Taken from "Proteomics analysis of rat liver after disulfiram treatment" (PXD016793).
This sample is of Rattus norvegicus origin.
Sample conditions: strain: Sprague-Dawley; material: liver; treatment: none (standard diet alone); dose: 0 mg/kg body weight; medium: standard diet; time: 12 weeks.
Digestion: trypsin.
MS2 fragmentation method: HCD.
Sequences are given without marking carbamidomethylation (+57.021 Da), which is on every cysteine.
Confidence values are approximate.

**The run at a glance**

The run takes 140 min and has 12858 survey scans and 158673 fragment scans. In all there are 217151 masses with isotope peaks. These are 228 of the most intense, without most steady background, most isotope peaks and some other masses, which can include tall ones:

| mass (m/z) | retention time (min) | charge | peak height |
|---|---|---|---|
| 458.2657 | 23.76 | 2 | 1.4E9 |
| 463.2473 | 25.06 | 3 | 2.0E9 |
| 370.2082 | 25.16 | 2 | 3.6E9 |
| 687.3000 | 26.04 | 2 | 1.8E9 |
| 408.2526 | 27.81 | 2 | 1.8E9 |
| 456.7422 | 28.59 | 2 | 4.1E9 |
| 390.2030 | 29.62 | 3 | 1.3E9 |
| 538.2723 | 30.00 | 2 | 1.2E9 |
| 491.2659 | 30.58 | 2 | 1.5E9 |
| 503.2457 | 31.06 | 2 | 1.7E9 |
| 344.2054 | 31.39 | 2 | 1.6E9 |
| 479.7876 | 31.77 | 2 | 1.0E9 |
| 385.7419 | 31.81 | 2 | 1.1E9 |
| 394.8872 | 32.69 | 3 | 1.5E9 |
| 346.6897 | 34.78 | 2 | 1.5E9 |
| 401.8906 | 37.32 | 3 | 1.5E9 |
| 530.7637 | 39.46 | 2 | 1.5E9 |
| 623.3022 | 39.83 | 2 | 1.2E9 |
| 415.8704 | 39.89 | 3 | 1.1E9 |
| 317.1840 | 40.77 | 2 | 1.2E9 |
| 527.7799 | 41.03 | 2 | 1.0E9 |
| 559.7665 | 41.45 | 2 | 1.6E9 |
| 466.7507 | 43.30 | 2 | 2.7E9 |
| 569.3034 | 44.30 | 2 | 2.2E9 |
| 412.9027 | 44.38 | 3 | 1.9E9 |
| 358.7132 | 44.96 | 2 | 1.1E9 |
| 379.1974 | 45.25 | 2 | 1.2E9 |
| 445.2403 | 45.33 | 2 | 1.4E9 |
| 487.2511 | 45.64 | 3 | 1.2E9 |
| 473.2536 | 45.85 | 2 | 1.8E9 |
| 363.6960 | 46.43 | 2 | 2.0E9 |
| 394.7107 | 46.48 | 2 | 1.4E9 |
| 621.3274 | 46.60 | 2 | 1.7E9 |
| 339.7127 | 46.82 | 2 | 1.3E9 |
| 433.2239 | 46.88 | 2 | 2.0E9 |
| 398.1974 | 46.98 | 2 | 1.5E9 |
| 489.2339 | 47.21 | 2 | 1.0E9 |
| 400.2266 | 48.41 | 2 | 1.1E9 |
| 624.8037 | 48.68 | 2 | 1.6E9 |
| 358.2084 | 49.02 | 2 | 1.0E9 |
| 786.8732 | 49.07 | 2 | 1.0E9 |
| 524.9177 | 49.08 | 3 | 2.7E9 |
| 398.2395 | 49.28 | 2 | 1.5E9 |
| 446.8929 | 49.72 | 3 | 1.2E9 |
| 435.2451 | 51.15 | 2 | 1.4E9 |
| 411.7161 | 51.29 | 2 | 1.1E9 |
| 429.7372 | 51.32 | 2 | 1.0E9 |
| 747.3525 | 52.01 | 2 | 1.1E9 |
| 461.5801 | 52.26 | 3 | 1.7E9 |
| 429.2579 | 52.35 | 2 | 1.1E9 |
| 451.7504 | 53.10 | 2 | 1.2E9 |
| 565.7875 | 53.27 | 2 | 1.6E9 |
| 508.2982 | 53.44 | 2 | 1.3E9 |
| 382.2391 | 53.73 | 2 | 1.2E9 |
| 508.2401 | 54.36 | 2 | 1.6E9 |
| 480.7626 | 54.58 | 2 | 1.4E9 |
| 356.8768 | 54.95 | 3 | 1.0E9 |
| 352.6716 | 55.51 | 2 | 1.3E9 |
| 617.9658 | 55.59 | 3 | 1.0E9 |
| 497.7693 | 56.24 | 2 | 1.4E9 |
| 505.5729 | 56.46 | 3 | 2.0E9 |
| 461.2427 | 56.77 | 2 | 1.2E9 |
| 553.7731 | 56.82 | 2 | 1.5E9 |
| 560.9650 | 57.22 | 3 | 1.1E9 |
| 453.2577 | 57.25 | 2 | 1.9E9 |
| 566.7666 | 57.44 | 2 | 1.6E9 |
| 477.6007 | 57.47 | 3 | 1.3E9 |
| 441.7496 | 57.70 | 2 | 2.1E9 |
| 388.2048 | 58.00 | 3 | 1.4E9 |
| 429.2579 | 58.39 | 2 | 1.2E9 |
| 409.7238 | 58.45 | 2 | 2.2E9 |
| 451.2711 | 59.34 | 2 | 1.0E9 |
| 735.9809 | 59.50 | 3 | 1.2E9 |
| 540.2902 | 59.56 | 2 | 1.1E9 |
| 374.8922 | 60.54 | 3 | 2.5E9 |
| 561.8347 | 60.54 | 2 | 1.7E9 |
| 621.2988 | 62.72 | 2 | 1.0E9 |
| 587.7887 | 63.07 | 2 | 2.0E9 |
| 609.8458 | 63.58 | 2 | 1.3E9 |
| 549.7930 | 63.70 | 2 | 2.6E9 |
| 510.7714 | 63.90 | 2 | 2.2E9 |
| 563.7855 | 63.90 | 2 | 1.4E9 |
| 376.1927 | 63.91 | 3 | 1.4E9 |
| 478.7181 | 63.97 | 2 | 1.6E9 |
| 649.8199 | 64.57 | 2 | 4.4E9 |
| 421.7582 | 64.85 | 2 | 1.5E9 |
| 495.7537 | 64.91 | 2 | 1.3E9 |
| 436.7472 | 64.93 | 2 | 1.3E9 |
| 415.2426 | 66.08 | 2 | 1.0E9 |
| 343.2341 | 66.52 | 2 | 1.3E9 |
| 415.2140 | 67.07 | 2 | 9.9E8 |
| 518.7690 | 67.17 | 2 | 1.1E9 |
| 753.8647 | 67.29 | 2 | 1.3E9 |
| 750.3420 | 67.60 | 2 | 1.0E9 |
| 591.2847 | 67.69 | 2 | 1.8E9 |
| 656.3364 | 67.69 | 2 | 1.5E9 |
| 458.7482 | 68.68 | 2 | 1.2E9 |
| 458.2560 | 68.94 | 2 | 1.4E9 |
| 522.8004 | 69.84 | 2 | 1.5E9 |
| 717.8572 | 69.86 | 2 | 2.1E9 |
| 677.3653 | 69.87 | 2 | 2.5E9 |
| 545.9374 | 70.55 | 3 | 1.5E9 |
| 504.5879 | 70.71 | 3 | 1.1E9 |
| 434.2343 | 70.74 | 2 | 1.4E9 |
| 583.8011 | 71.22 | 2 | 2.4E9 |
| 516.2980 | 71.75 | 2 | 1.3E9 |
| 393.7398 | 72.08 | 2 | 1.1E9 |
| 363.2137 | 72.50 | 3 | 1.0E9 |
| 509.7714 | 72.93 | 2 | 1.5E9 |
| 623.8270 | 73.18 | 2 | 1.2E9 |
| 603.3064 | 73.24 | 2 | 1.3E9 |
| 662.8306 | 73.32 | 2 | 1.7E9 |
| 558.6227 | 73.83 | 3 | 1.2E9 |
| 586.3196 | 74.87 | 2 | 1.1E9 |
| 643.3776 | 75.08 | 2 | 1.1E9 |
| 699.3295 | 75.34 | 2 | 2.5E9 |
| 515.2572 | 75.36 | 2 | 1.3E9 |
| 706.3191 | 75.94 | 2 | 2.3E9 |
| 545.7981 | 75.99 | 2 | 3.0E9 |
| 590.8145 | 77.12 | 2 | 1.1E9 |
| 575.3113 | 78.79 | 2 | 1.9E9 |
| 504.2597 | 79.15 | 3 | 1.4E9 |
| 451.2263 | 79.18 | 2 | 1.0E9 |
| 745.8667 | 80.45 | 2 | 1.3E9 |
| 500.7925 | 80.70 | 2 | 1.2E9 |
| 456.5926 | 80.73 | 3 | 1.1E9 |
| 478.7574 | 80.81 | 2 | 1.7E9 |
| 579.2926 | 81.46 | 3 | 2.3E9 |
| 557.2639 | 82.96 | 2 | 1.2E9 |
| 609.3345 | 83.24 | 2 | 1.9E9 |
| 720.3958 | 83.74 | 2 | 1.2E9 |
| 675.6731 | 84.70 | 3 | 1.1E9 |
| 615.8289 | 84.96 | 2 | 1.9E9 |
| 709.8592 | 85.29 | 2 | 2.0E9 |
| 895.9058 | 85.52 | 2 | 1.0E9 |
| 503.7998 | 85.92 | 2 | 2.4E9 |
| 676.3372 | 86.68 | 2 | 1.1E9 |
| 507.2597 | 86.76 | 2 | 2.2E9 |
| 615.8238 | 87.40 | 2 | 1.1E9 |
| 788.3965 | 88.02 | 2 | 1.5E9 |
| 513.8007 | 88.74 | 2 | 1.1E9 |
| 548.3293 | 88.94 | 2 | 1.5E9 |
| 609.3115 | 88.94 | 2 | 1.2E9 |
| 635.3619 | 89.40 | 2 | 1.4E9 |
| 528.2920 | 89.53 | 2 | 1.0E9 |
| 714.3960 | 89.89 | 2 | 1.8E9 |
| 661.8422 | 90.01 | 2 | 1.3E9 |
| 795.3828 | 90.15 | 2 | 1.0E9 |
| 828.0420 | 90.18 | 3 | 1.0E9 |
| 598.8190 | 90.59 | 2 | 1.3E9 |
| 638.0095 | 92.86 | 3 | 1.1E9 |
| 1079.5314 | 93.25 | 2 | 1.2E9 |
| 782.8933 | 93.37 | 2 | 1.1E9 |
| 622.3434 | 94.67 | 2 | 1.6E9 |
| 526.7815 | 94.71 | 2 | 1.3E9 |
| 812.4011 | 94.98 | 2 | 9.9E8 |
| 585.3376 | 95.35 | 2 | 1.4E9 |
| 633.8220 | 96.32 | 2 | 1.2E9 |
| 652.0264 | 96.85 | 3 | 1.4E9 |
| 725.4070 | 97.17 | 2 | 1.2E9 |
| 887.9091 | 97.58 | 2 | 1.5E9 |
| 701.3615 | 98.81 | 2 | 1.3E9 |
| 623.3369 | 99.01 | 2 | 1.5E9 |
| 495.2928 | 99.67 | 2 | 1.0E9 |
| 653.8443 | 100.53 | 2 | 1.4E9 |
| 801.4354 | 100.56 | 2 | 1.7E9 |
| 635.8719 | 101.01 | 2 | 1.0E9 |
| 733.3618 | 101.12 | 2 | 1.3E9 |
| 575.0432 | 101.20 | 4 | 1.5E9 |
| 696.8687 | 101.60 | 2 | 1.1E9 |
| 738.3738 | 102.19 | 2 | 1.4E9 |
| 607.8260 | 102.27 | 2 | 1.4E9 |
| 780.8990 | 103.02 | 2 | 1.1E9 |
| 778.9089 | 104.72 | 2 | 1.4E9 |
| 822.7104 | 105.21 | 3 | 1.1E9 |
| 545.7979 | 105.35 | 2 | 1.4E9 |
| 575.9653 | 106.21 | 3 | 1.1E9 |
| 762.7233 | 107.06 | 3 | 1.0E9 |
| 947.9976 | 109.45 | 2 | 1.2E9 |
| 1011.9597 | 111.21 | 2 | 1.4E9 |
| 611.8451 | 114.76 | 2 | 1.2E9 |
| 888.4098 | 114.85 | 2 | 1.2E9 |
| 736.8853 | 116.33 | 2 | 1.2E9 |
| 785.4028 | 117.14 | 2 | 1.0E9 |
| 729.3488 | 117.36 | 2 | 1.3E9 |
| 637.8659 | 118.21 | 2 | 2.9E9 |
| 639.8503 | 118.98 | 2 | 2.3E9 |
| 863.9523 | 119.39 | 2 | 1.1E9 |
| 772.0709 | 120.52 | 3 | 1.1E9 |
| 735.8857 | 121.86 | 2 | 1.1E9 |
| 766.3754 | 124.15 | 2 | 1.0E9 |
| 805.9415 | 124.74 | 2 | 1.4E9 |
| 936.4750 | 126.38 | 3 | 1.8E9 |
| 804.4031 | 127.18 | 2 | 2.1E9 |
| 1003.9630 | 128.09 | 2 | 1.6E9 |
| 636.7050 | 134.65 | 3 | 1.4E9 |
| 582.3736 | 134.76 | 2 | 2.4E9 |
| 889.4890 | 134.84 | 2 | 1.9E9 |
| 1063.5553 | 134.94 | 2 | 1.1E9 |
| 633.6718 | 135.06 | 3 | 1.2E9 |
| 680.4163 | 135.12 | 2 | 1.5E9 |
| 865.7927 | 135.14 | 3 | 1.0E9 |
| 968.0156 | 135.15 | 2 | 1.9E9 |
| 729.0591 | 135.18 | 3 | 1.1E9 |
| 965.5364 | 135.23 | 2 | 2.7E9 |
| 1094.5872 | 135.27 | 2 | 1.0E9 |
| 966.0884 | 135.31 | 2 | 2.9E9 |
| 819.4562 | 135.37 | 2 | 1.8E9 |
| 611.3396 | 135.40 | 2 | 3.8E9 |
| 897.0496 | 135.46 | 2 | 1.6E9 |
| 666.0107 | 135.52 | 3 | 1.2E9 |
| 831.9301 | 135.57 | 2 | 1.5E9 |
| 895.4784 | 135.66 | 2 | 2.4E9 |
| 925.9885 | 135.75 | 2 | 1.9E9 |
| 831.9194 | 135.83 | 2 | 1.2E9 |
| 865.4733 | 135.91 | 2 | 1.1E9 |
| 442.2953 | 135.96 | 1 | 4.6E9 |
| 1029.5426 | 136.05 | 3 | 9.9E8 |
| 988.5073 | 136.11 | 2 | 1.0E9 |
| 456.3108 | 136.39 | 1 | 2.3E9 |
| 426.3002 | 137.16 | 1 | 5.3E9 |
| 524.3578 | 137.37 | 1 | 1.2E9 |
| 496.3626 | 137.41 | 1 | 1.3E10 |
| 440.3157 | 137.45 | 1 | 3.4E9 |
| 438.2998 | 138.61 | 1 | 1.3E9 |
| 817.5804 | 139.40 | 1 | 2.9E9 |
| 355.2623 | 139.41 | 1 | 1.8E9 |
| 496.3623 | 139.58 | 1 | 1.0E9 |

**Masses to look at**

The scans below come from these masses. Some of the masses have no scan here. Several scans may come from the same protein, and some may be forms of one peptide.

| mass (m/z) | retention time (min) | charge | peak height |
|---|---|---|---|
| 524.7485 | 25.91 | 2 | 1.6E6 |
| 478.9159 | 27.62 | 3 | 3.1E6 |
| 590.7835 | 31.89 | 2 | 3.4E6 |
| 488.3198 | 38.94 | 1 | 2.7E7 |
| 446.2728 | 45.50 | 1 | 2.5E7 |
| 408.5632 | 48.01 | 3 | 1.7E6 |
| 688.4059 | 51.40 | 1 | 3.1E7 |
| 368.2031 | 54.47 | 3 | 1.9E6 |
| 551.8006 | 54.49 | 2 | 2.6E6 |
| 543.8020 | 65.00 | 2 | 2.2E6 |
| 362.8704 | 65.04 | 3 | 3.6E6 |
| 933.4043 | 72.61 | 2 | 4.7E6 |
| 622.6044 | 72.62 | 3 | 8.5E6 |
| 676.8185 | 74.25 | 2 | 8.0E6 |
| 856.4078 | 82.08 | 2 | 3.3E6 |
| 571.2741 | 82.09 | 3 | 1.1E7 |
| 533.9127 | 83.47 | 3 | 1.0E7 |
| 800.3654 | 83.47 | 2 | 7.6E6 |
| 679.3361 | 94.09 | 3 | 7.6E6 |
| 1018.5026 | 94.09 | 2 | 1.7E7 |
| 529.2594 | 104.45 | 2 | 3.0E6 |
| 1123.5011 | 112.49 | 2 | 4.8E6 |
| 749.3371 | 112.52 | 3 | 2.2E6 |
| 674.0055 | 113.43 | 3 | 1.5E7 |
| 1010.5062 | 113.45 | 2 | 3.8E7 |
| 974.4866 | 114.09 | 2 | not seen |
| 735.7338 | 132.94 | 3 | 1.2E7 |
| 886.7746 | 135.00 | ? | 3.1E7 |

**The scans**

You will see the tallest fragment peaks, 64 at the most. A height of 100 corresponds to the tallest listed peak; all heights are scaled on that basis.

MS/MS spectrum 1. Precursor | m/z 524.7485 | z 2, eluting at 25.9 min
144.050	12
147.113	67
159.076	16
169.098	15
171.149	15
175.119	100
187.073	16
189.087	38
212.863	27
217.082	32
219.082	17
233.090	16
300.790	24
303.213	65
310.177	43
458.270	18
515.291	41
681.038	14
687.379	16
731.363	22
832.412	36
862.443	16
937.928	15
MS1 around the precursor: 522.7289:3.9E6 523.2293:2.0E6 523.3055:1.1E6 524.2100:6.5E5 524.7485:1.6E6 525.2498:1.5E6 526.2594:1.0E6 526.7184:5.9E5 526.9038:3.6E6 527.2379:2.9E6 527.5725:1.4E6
Explained peaks: none made
Matches: unknown

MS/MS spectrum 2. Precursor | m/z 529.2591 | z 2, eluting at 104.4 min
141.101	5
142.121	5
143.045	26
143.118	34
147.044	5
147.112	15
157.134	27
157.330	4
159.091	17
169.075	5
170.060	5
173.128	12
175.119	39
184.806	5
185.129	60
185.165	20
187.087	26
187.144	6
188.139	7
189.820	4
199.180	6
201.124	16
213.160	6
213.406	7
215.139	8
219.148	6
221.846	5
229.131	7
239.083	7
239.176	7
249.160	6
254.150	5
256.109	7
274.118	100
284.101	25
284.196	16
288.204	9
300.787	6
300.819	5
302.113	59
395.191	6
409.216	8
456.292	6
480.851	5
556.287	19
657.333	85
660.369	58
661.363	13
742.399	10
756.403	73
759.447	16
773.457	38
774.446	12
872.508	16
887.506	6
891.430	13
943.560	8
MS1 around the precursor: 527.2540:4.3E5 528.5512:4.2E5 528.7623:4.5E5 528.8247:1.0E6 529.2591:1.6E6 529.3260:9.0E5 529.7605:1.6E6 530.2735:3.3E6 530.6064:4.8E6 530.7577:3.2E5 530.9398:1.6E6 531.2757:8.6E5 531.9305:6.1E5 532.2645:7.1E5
Explained peaks:
175.119	y1 +R
409.216	y3 +YA
556.287	y4 +F
657.333	y5 +T
756.403	y6 +V
302.113	b2 +DW
229.131	y2-NH3
284.101	b2-H2O
274.118	a2
173.128	int(VT-CO)
201.124	int(VT)
159.091	W immonium
Matches:
1. DWVTFYAR: 0.99

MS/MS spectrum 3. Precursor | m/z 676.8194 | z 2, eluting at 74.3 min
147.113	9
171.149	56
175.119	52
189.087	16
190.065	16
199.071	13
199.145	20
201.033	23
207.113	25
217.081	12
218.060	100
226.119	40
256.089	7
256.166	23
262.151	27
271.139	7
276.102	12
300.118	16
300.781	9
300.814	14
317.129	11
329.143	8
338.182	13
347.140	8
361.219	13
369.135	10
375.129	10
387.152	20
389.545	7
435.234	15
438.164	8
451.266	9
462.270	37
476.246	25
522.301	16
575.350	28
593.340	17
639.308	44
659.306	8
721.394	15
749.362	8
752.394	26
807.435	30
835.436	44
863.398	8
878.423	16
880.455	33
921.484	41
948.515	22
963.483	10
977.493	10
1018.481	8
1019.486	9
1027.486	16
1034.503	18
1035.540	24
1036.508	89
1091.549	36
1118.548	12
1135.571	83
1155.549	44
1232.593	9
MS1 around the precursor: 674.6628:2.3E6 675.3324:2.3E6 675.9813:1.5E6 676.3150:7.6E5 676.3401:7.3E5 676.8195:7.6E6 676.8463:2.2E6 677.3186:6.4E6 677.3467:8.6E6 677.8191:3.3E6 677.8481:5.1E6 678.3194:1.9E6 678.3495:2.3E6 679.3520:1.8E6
Explained peaks:
175.119	y1 +R
262.151	y2 +S
361.219	y3 +V
462.270	y4 +T
575.350	y5 +L
807.435	y7 +MT
921.484	y8 +N
1036.508	y9 +D
1135.571	y10 +V
218.060	b2 +GC
317.129	b3 +V
1019.486	y9-NH3
1118.548	y10-NH3
639.308	y11-H2O++
190.065	a2
329.143	int(VDN)
347.140	int(NMT)
Matches:
1. GCVDNMTLTVSR: 0.99
Probable second peptide in the scan: DTTSLNQAALYR, charge 2, m/z 676.84; its peaks: b2 217.081, y2 338.182, y3 451.266, y4 522.301, y5 593.340, y6 721.394, y7 835.436

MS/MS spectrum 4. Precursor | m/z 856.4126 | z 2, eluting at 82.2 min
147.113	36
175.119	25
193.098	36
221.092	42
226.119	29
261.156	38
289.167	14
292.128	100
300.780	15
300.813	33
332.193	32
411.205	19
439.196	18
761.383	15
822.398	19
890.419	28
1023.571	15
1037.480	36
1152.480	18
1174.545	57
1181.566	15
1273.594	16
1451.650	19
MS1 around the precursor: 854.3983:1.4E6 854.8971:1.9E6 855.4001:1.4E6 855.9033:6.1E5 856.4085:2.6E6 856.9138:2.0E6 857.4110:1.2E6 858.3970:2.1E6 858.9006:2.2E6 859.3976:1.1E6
Explained peaks:
147.113	y1 +K
261.156	y2 +N
332.193	y3 +A
761.383	y7
890.419	y8 +E
1037.480	y9 +F
1174.545	y10 +H
1273.594	y11 +V
221.092	b2 +GY
292.128	b3 +A
439.196	b4 +F
822.398	b7 +VHF
1451.650	b13
193.098	a2
411.205	a4
Matches:
1. GYAFVHFETQEAANK: 0.90

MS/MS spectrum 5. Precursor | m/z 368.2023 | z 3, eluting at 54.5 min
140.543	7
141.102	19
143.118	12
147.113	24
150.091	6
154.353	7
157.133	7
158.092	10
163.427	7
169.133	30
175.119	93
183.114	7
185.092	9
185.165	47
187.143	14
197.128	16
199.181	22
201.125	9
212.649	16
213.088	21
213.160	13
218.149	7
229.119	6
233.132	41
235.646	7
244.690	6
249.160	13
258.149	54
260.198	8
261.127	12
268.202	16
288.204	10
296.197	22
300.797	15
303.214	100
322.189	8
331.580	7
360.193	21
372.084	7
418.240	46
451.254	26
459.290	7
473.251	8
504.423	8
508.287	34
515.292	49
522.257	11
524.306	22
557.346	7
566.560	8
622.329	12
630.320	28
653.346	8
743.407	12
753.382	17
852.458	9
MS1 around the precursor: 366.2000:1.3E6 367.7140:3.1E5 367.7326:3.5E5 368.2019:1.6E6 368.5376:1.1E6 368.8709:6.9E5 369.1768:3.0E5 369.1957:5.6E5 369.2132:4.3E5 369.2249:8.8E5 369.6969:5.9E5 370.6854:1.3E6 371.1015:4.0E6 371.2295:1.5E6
Explained peaks:
175.119	y1 +R
303.214	y2 +K
418.240	y3 +D
515.292	y4 +P
258.149	y4++
630.320	y5 +D
743.407	y6 +I
261.127	b2 +M(+15.99)L
360.193	b3 +V
158.092	y1-NH3
197.128	b2-CH4SO
296.197	b3-CH4SO
524.306	b5-CH4SO
233.132	a2
185.092	int(DP-CO)
185.165	int(LV-CO)
201.125	int(ID-CO)
213.088	int(DP)
213.160	int(LV)
229.119	int(ID)
Matches:
1. M(+15.99)LVIDPDKR: 0.99

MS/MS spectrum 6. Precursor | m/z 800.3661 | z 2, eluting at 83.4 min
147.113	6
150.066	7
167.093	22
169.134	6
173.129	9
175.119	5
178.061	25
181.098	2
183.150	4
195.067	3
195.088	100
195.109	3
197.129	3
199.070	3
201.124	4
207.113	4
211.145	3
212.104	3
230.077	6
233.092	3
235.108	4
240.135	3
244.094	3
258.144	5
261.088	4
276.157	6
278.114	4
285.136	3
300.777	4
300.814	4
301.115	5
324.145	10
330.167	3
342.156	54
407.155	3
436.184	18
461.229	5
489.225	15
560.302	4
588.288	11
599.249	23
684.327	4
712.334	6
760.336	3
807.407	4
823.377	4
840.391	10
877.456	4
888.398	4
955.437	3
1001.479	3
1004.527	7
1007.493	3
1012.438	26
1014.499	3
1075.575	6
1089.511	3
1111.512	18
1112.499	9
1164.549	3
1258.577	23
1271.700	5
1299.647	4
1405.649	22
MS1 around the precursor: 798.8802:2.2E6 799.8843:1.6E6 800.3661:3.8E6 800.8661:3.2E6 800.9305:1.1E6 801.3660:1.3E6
Explained peaks:
147.113	y1 +K
276.157	y2 +E
436.184	y3 +C
599.249	y4 +Y
712.334	y5 +I
840.391	y6 +Q
1012.438	y8 +GD
1111.512	y9 +V
1258.577	y10 +F
1405.649	y11 +F
195.088	b2 +GH
342.156	b3 +F
489.225	b4 +F
588.288	b5 +V
760.336	b7 +GD
888.398	b8 +Q
1001.479	b9 +I
1164.549	b10 +Y
258.144	y2-H2O
324.145	b3-H2O
167.093	a2
461.229	a4
560.302	a5
244.094	int(DQ)
285.136	int(HF)
301.115	int(GDQ)
Matches:
1. GHFFVGDQIYCEK: 0.99

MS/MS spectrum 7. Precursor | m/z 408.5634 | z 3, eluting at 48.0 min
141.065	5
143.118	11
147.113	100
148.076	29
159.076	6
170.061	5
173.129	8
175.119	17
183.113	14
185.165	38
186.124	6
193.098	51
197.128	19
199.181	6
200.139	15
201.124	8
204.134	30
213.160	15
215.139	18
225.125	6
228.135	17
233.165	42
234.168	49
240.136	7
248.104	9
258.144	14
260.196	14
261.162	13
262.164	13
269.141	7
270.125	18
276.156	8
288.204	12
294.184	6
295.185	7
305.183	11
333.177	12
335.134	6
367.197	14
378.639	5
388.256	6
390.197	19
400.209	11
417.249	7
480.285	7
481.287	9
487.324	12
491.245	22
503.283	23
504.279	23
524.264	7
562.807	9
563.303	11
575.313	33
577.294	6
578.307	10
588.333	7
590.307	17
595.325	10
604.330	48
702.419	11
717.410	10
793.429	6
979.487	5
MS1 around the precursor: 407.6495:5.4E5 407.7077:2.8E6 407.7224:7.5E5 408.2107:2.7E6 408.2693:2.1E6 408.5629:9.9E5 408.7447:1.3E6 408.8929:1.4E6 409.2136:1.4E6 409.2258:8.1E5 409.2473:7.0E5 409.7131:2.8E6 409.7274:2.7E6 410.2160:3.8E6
Explained peaks: none made
Matches: no confident match

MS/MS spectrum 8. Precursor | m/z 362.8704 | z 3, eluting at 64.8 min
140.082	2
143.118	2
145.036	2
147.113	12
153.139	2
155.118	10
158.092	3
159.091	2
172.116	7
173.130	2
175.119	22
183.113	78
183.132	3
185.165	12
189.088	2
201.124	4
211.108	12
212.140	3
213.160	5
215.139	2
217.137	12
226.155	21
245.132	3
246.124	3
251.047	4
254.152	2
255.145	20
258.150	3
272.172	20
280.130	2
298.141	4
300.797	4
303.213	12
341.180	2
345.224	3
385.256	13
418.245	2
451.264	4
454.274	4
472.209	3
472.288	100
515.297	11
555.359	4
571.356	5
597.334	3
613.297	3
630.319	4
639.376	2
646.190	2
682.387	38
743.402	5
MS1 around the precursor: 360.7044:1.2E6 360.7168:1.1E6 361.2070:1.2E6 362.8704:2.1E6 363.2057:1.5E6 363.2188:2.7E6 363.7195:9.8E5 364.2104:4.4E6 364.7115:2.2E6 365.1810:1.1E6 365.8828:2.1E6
Against scan 5, this peptide measures about 16.00 Da lighter. Shared peaks include that scan's y1, y2, y3, y4, y4++, y5 and y6. Moved by the same mass: scan 5's b2 to 245.132.
Explained peaks:
175.119	y1 +R
303.213	y2 +K
418.245	y3 +D
515.297	y4 +P
258.150	y4++
630.319	y5 +D
743.402	y6 +I
245.132	b2 +ML
158.092	y1-NH3
613.297	y5-NH3
217.137	a2
Matches:
1. MLVIDPDKR: 0.99

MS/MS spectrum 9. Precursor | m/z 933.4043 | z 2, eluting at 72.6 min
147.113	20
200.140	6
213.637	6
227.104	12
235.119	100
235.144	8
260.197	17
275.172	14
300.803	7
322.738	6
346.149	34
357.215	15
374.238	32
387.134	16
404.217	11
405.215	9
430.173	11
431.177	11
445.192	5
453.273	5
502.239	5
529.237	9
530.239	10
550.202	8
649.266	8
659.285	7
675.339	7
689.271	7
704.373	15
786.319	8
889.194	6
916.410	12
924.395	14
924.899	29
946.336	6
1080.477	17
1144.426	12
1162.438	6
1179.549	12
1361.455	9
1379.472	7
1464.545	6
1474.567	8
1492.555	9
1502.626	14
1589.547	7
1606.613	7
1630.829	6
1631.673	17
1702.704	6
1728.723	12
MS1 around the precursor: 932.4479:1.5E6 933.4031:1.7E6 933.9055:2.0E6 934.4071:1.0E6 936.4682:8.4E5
Explained peaks:
147.113	y1 +K
260.197	y2 +L
374.238	y3 +N
704.373	y6 +CGI
1080.477	y9 +CTD
1179.549	y10 +V
1502.626	y12 +CY
1631.673	y13 +E
1728.723	y14 +P
235.119	b2 +HP
786.319	b6
946.336	b7 +C
1162.438	b9 +TD
1379.472	b11 +CG
1492.555	b12 +I
1606.613	b13 +N
357.215	y3-NH3
346.149	b3-H2O
1144.426	b9-H2O
1361.455	b11-H2O
1474.567	b12-H2O
924.395	precursor-H2O++
924.899	precursor-NH3++
227.104	int(PE)
387.134	int(PEC)
649.266	int(PECYV)
Matches:
1. HPECYVCTDCGINLK: 0.99

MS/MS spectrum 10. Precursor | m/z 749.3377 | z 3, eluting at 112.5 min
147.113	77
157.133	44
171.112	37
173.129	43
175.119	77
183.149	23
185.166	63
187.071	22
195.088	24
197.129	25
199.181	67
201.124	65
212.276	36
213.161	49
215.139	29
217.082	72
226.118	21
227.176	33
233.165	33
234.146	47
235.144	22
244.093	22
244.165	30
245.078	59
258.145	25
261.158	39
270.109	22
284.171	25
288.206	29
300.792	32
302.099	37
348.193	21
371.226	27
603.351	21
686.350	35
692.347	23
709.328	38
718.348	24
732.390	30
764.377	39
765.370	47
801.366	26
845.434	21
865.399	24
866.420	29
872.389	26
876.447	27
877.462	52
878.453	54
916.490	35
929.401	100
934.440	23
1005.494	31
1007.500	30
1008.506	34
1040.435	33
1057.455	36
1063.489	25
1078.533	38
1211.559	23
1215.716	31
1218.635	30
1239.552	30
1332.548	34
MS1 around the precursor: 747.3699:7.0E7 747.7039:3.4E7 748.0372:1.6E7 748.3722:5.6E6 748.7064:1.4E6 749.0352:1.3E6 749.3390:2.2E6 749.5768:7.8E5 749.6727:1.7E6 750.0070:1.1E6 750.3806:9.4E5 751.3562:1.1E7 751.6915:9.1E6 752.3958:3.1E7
Explained peaks:
147.113	y1 +K
234.146	y2 +S
709.328	y6
872.389	y7 +Y
929.401	y8 +G
1057.455	y9 +Q
1332.548	y12 +GSM
245.078	b2 +DE
302.099	b3 +G
801.366	b8
1040.435	y9-NH3
217.082	a2
244.093	int(GEG)
258.145	int(GSL)
Matches:
1. DEGEGSLLLGSMQGYM(+15.99)EQASK: 0.99

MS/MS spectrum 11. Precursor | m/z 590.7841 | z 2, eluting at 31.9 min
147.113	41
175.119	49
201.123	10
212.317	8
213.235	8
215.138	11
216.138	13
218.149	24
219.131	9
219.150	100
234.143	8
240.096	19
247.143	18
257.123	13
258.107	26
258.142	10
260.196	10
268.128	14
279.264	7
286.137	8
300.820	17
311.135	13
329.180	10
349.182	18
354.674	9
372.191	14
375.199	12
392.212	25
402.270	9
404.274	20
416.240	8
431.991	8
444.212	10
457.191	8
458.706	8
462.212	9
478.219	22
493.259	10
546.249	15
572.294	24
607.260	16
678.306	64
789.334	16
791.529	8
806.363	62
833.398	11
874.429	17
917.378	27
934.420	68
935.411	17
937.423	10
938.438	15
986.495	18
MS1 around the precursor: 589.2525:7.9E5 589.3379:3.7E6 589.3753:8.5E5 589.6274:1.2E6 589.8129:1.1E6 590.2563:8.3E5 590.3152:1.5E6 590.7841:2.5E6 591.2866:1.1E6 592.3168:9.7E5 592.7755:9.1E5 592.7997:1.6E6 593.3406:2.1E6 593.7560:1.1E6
Explained peaks:
175.119	y1 +R
349.182	y3 +SS
478.219	y4 +E
607.260	y5 +E
678.306	y6 +A
806.363	y7 +Q
934.420	y8 +Q
247.143	b2 +FV
375.199	b3 +Q
789.334	y7-NH3
917.378	y8-NH3
458.706	y8-H2O++
219.150	a2
257.123	int(QQ)
Matches:
1. FVQQAEESSR: 0.99

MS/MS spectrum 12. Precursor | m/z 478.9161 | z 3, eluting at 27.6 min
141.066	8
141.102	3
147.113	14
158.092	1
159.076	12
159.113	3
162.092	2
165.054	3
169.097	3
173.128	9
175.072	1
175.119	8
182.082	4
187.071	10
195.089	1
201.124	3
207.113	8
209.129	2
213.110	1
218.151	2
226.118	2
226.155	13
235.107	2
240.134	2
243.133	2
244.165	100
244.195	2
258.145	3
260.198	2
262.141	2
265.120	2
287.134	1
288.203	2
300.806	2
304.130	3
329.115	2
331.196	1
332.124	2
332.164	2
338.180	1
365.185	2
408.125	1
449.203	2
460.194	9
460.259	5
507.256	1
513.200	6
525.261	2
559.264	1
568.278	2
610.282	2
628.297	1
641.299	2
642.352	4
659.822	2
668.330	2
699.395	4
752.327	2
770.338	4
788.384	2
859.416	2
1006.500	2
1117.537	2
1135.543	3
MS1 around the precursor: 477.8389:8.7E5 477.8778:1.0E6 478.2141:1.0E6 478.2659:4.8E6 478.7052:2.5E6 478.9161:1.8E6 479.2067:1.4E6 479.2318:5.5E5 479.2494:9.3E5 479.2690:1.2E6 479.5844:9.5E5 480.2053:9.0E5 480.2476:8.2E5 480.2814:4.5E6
Explained peaks:
147.113	y1 +K
331.196	y5++
1006.500	y8 +SEE
1135.543	y9 +E
568.278	y9++
668.330	y11++ +SI
258.145	y2-H2O
1117.537	y9-H2O
559.264	y9-H2O++
659.822	y11-NH3++
169.097	b2-H2O
159.113	a2
Matches:
1. VSIESEEKEKEK: 0.90

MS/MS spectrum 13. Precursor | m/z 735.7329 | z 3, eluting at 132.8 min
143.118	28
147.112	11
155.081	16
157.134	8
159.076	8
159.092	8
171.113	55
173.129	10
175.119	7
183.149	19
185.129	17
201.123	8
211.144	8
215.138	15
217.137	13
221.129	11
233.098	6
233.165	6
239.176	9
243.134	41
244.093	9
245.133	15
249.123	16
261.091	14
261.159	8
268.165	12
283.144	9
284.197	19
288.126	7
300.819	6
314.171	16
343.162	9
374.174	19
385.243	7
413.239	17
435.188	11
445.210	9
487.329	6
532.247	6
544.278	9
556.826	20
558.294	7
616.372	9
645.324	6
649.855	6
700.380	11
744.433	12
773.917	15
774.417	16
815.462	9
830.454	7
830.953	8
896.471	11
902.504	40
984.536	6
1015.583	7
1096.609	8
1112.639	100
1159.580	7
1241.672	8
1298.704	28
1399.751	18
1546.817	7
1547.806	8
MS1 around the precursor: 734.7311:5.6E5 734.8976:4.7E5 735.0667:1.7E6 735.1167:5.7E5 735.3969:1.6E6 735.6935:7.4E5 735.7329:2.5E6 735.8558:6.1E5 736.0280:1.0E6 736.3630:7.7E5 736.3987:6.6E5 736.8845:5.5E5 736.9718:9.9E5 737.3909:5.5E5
Explained peaks:
175.119	y1 +R
487.329	y4 +AKL
616.372	y5 +E
902.504	y8 +AQS
1015.583	y9 +L
171.113	b2 +LG
413.239	b4 +EL
143.118	a2
385.243	a4
Matches:
1. LGELKEQYAASLAQSEAKLR: 0.85

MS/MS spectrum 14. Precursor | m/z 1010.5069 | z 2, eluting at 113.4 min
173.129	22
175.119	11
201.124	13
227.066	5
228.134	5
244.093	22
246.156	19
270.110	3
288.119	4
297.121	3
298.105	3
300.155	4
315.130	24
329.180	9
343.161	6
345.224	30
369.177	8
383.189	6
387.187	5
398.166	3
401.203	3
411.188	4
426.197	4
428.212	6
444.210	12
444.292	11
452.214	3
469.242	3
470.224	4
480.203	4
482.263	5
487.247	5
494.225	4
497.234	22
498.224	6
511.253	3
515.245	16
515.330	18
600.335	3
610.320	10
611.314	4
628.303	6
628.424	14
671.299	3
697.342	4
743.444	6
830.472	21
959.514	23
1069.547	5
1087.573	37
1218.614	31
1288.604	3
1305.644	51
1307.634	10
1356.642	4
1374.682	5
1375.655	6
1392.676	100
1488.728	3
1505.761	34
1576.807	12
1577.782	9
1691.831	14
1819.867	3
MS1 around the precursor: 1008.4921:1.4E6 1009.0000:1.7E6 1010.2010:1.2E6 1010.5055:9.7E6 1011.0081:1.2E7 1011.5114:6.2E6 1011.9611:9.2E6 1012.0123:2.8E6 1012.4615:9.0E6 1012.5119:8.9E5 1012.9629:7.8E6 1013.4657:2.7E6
Explained peaks:
175.119	y1 +R
246.156	y2 +A
345.224	y3 +V
444.292	y4 +V
515.330	y5 +A
743.444	y7 +DI
830.472	y8 +S
959.514	y9 +E
1087.573	y10 +Q
1218.614	y11 +M
1305.644	y12 +S
1392.676	y13 +S
1505.761	y14 +L
1576.807	y15 +A
1691.831	y16 +D
201.124	b2 +TV
329.180	b3 +Q
444.210	b4 +D
515.245	b5 +A
1375.655	y13-NH3
1488.728	y14-NH3
426.197	b4-H2O
497.234	b5-H2O
498.224	b5-NH3
610.320	b6-H2O
173.129	a2
487.247	a5
228.134	int(VQ)
244.093	int(QD)
300.155	int(DAL)
315.130	int(QDA)
343.161	int(VQD)
387.187	int(DALS)
428.212	int(QDAL)
Matches:
1. TVQDALSSMQESDIAVVAR: 0.99

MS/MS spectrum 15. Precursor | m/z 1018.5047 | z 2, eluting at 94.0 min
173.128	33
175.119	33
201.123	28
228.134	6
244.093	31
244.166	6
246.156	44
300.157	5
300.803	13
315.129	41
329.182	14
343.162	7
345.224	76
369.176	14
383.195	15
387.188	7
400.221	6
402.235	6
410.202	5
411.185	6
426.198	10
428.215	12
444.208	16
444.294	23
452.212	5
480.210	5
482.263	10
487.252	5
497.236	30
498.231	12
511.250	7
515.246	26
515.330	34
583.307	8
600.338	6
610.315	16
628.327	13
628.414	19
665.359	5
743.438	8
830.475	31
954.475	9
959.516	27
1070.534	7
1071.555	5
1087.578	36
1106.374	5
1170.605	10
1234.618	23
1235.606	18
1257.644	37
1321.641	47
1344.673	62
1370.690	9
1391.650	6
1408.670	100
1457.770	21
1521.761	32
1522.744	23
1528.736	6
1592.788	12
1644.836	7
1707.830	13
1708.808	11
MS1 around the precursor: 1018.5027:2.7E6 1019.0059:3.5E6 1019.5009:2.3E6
Compared with scan 14, this peptide measures about 16.00 Da heavier. Recurring here: that scan's y2, y3, y4, y5, y7, y8, y9 and y10. Moved by the same mass: scan 14's y11 to 1234.618, y12 to 1321.641, y13 to 1408.670, y14 to 1521.761, y15 to 1592.788.
Explained peaks:
175.119	y1 +R
246.156	y2 +A
345.224	y3 +V
444.294	y4 +V
515.330	y5 +A
628.414	y6 +I
743.438	y7 +D
830.475	y8 +S
959.516	y9 +E
1087.578	y10 +Q
1234.618	y11 +M(+15.99)
1321.641	y12 +S
1408.670	y13 +S
1521.761	y14 +L
1592.788	y15 +A
1707.830	y16 +D
201.123	b2 +TV
329.182	b3 +Q
444.208	b4 +D
515.246	b5 +A
628.327	b6 +L
1070.534	y10-NH3
1170.605	y11-CH4SO
1257.644	y12-CH4SO
1344.673	y13-CH4SO
1391.650	y13-NH3
426.198	b4-H2O
497.236	b5-H2O
610.315	b6-H2O
173.128	a2
487.252	a5
600.338	a6
228.134	int(VQ)
244.093	int(QD)
300.157	int(DAL)
315.129	int(QDA)
343.162	int(VQD)
387.188	int(DALS)
428.215	int(QDAL)
Matches:
1. TVQDALSSM(+15.99)QESDIAVVAR: 0.99

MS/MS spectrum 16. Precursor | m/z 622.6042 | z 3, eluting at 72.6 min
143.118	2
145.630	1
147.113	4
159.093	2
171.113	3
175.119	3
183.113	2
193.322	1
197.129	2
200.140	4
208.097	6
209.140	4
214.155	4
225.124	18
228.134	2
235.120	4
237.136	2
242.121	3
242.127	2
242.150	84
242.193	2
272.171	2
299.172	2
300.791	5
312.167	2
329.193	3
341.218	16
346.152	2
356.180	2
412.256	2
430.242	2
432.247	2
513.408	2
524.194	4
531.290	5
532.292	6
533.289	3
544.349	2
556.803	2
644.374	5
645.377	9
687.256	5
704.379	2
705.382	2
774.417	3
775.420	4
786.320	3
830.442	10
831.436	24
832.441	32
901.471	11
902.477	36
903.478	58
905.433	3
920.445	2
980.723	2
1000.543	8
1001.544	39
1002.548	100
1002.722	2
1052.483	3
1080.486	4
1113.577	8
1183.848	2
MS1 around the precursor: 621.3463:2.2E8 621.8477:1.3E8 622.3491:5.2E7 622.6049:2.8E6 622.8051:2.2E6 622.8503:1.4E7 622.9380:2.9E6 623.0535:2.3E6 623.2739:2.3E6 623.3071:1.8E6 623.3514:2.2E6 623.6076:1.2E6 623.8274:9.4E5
Same neutral mass as scan 9, in a different charge state and at about the same time. Shared peaks include that scan's b2, b6, y1, y6 and y9.
Explained peaks:
147.113	y1 +K
544.349	y5
704.379	y6 +C
920.445	y8 +TD
1080.486	y9 +C
235.120	b2 +HP
524.194	b4 +EC
687.256	b5 +Y
786.320	b6 +V
346.152	b3-H2O
Matches:
1. HPECYVCTDCGINLK: 0.90
Probable second peptide in the scan: LQVAGEITTGPR, charge 2, m/z 621.35; its peaks: y1 175.119, b2 242.150, y2 272.171, y3 329.193, b3 341.218, b4 412.256, y4 430.242, y5 531.290, y6 644.374, y8 830.442, y9 901.471, y10 1000.543

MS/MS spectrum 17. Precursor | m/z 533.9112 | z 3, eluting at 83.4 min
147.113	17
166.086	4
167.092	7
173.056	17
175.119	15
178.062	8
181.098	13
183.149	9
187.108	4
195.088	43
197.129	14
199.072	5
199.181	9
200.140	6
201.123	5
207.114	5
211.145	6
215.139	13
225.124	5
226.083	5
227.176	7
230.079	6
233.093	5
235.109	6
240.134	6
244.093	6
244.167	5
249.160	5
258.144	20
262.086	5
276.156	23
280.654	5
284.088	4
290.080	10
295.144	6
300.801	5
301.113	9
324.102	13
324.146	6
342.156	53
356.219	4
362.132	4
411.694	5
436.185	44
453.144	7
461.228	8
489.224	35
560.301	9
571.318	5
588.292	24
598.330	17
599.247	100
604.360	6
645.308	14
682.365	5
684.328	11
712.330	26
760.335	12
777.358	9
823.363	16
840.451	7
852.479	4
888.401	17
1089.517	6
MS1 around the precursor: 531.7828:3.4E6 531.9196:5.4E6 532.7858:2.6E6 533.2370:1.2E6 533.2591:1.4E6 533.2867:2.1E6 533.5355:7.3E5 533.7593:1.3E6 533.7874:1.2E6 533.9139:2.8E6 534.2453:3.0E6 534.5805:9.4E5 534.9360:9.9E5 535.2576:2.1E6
Same neutral mass as scan 6, at another charge and at about the same time. The peaks in common include that scan's b5, b7, b8, y1, y2, y3, y4 and y5.
Explained peaks:
147.113	y1 +K
276.156	y2 +E
436.185	y3 +C
599.247	y4 +Y
712.330	y5 +I
195.088	b2 +GH
342.156	b3 +F
489.224	b4 +F
588.292	b5 +V
645.308	b6 +G
760.335	b7 +D
888.401	b8 +Q
258.144	y2-H2O
823.363	y6-NH3
411.694	y6-H2O++
324.146	b3-H2O
167.092	a2
461.228	a4
560.301	a5
173.056	int(GD)
244.093	int(DQ)
262.086	int(CE-CO)
290.080	int(CE)
295.144	int(FF)
301.113	int(GDQ)
324.102	int(YC)
453.144	int(YCE)
Matches:
1. GHFFVGDQIYCEK: 0.90

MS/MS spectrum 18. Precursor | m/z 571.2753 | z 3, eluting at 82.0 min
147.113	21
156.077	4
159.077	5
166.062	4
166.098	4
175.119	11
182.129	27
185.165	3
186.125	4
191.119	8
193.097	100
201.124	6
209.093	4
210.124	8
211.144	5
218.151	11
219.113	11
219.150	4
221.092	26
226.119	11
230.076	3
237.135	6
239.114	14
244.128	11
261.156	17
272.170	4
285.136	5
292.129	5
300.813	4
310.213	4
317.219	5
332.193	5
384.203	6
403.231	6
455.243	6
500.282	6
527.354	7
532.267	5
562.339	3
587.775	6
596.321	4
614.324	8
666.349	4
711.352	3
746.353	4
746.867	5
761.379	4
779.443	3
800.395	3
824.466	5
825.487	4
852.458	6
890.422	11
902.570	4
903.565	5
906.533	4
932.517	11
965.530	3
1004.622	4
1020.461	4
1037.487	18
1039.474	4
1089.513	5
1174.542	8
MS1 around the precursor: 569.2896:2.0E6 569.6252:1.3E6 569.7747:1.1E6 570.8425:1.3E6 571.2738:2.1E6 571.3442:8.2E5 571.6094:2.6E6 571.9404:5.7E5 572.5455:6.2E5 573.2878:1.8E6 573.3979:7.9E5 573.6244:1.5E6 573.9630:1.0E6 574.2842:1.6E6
The same neutral mass as scan 4, in a different charge state and at about the same time. Shared peaks include that scan's b3, y1, y2, y3, y7, y8, y9 and y10.
Explained peaks:
147.113	y1 +K
261.156	y2 +N
332.193	y3 +A
403.231	y4 +A
532.267	y5 +E
761.379	y7 +TQ
890.422	y8 +E
1037.487	y9 +F
1174.542	y10 +H
587.775	y10++
746.353	y13++ +AFV
221.092	b2 +GY
292.129	b3 +A
244.128	y2-NH3
1020.461	y9-NH3
193.097	a2
191.119	int(AF-CO)
219.113	int(AF)
237.135	int(VH)
285.136	int(HF)
384.203	int(FVH)
455.243	int(AFVH)
Matches:
1. GYAFVHFETQEAANK: 0.99
Probable second peptide in the scan: HTVLYPLVAK, charge 2, m/z 570.84; its peaks: y2 218.151, b2 239.114, y3 317.219, y5 527.354, b5 614.324, b7 824.466, y8 902.570

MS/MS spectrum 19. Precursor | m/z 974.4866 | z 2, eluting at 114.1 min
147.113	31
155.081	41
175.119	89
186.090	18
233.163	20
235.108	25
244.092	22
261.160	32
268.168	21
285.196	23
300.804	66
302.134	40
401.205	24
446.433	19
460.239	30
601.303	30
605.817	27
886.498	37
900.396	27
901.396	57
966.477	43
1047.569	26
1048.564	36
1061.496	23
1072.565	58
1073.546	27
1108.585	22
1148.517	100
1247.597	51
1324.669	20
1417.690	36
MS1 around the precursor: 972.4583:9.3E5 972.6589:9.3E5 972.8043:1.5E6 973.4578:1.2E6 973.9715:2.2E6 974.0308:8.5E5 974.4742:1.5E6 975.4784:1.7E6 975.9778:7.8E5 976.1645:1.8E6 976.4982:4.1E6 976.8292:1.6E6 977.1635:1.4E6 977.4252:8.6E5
Explained peaks: none made
Matches: unknown

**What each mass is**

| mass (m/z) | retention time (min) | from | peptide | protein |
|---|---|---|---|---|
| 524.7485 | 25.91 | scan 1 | unknown | - |
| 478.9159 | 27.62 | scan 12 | VSIESEEKEKEK | Ate1 |
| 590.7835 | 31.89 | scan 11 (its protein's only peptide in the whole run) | FVQQAEESSR | Pex13 (rests on one peptide) |
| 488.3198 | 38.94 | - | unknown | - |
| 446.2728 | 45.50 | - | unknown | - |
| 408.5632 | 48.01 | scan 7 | unknown | - |
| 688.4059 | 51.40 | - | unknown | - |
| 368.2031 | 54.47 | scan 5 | M(+15.99)LVIDPDKR | Mapk9 |
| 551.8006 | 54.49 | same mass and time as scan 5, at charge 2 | M(+15.99)LVIDPDKR | Mapk9 |
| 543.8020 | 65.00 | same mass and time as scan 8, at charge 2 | MLVIDPDKR | Mapk9 |
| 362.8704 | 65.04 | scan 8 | MLVIDPDKR | Mapk9 |
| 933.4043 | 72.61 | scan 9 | HPECYVCTDCGINLK | Pdlim1 |
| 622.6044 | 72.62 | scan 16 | HPECYVCTDCGINLK | Pdlim1 |
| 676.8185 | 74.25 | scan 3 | GCVDNMTLTVSR | Pdlim1 |
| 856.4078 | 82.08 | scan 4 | GYAFVHFETQEAANK | Pabpc4 |
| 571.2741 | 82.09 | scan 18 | GYAFVHFETQEAANK | Pabpc4 |
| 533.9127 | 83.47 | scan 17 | GHFFVGDQIYCEK | Pdlim1 |
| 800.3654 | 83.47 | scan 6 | GHFFVGDQIYCEK | Pdlim1 |
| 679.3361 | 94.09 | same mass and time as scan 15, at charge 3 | TVQDALSSM(+15.99)QESDIAVVAR | Apoc3 |
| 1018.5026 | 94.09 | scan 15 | TVQDALSSM(+15.99)QESDIAVVAR | Apoc3 |
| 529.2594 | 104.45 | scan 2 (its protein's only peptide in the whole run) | DWVTFYAR | Fn3krp (rests on one peptide) |
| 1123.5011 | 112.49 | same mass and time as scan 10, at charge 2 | DEGEGSLLLGSMQGYM(+15.99)EQASK | Apoc3 |
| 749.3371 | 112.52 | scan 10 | DEGEGSLLLGSMQGYM(+15.99)EQASK | Apoc3 |
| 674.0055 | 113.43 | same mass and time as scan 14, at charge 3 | TVQDALSSMQESDIAVVAR | Apoc3 |
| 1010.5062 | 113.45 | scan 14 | TVQDALSSMQESDIAVVAR | Apoc3 |
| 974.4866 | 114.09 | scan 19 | unknown | - |
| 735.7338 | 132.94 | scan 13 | LGELKEQYAASLAQSEAKLR | Macf1 |
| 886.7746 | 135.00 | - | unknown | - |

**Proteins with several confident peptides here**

- Scans 3, 6, 9, 16 and 17: 3 peptides of PDZ and LIM domain protein 1 (Pdlim1, P52944). These scans cover residues 72-83, 278-292 and 295-307 of its 327 residues.
- Scans 10, 14 and 15: 2 peptides of Apolipoprotein C-III (Apoc3, A0ABK0LZU0). These scans cover residues 78-117 of its 157 residues.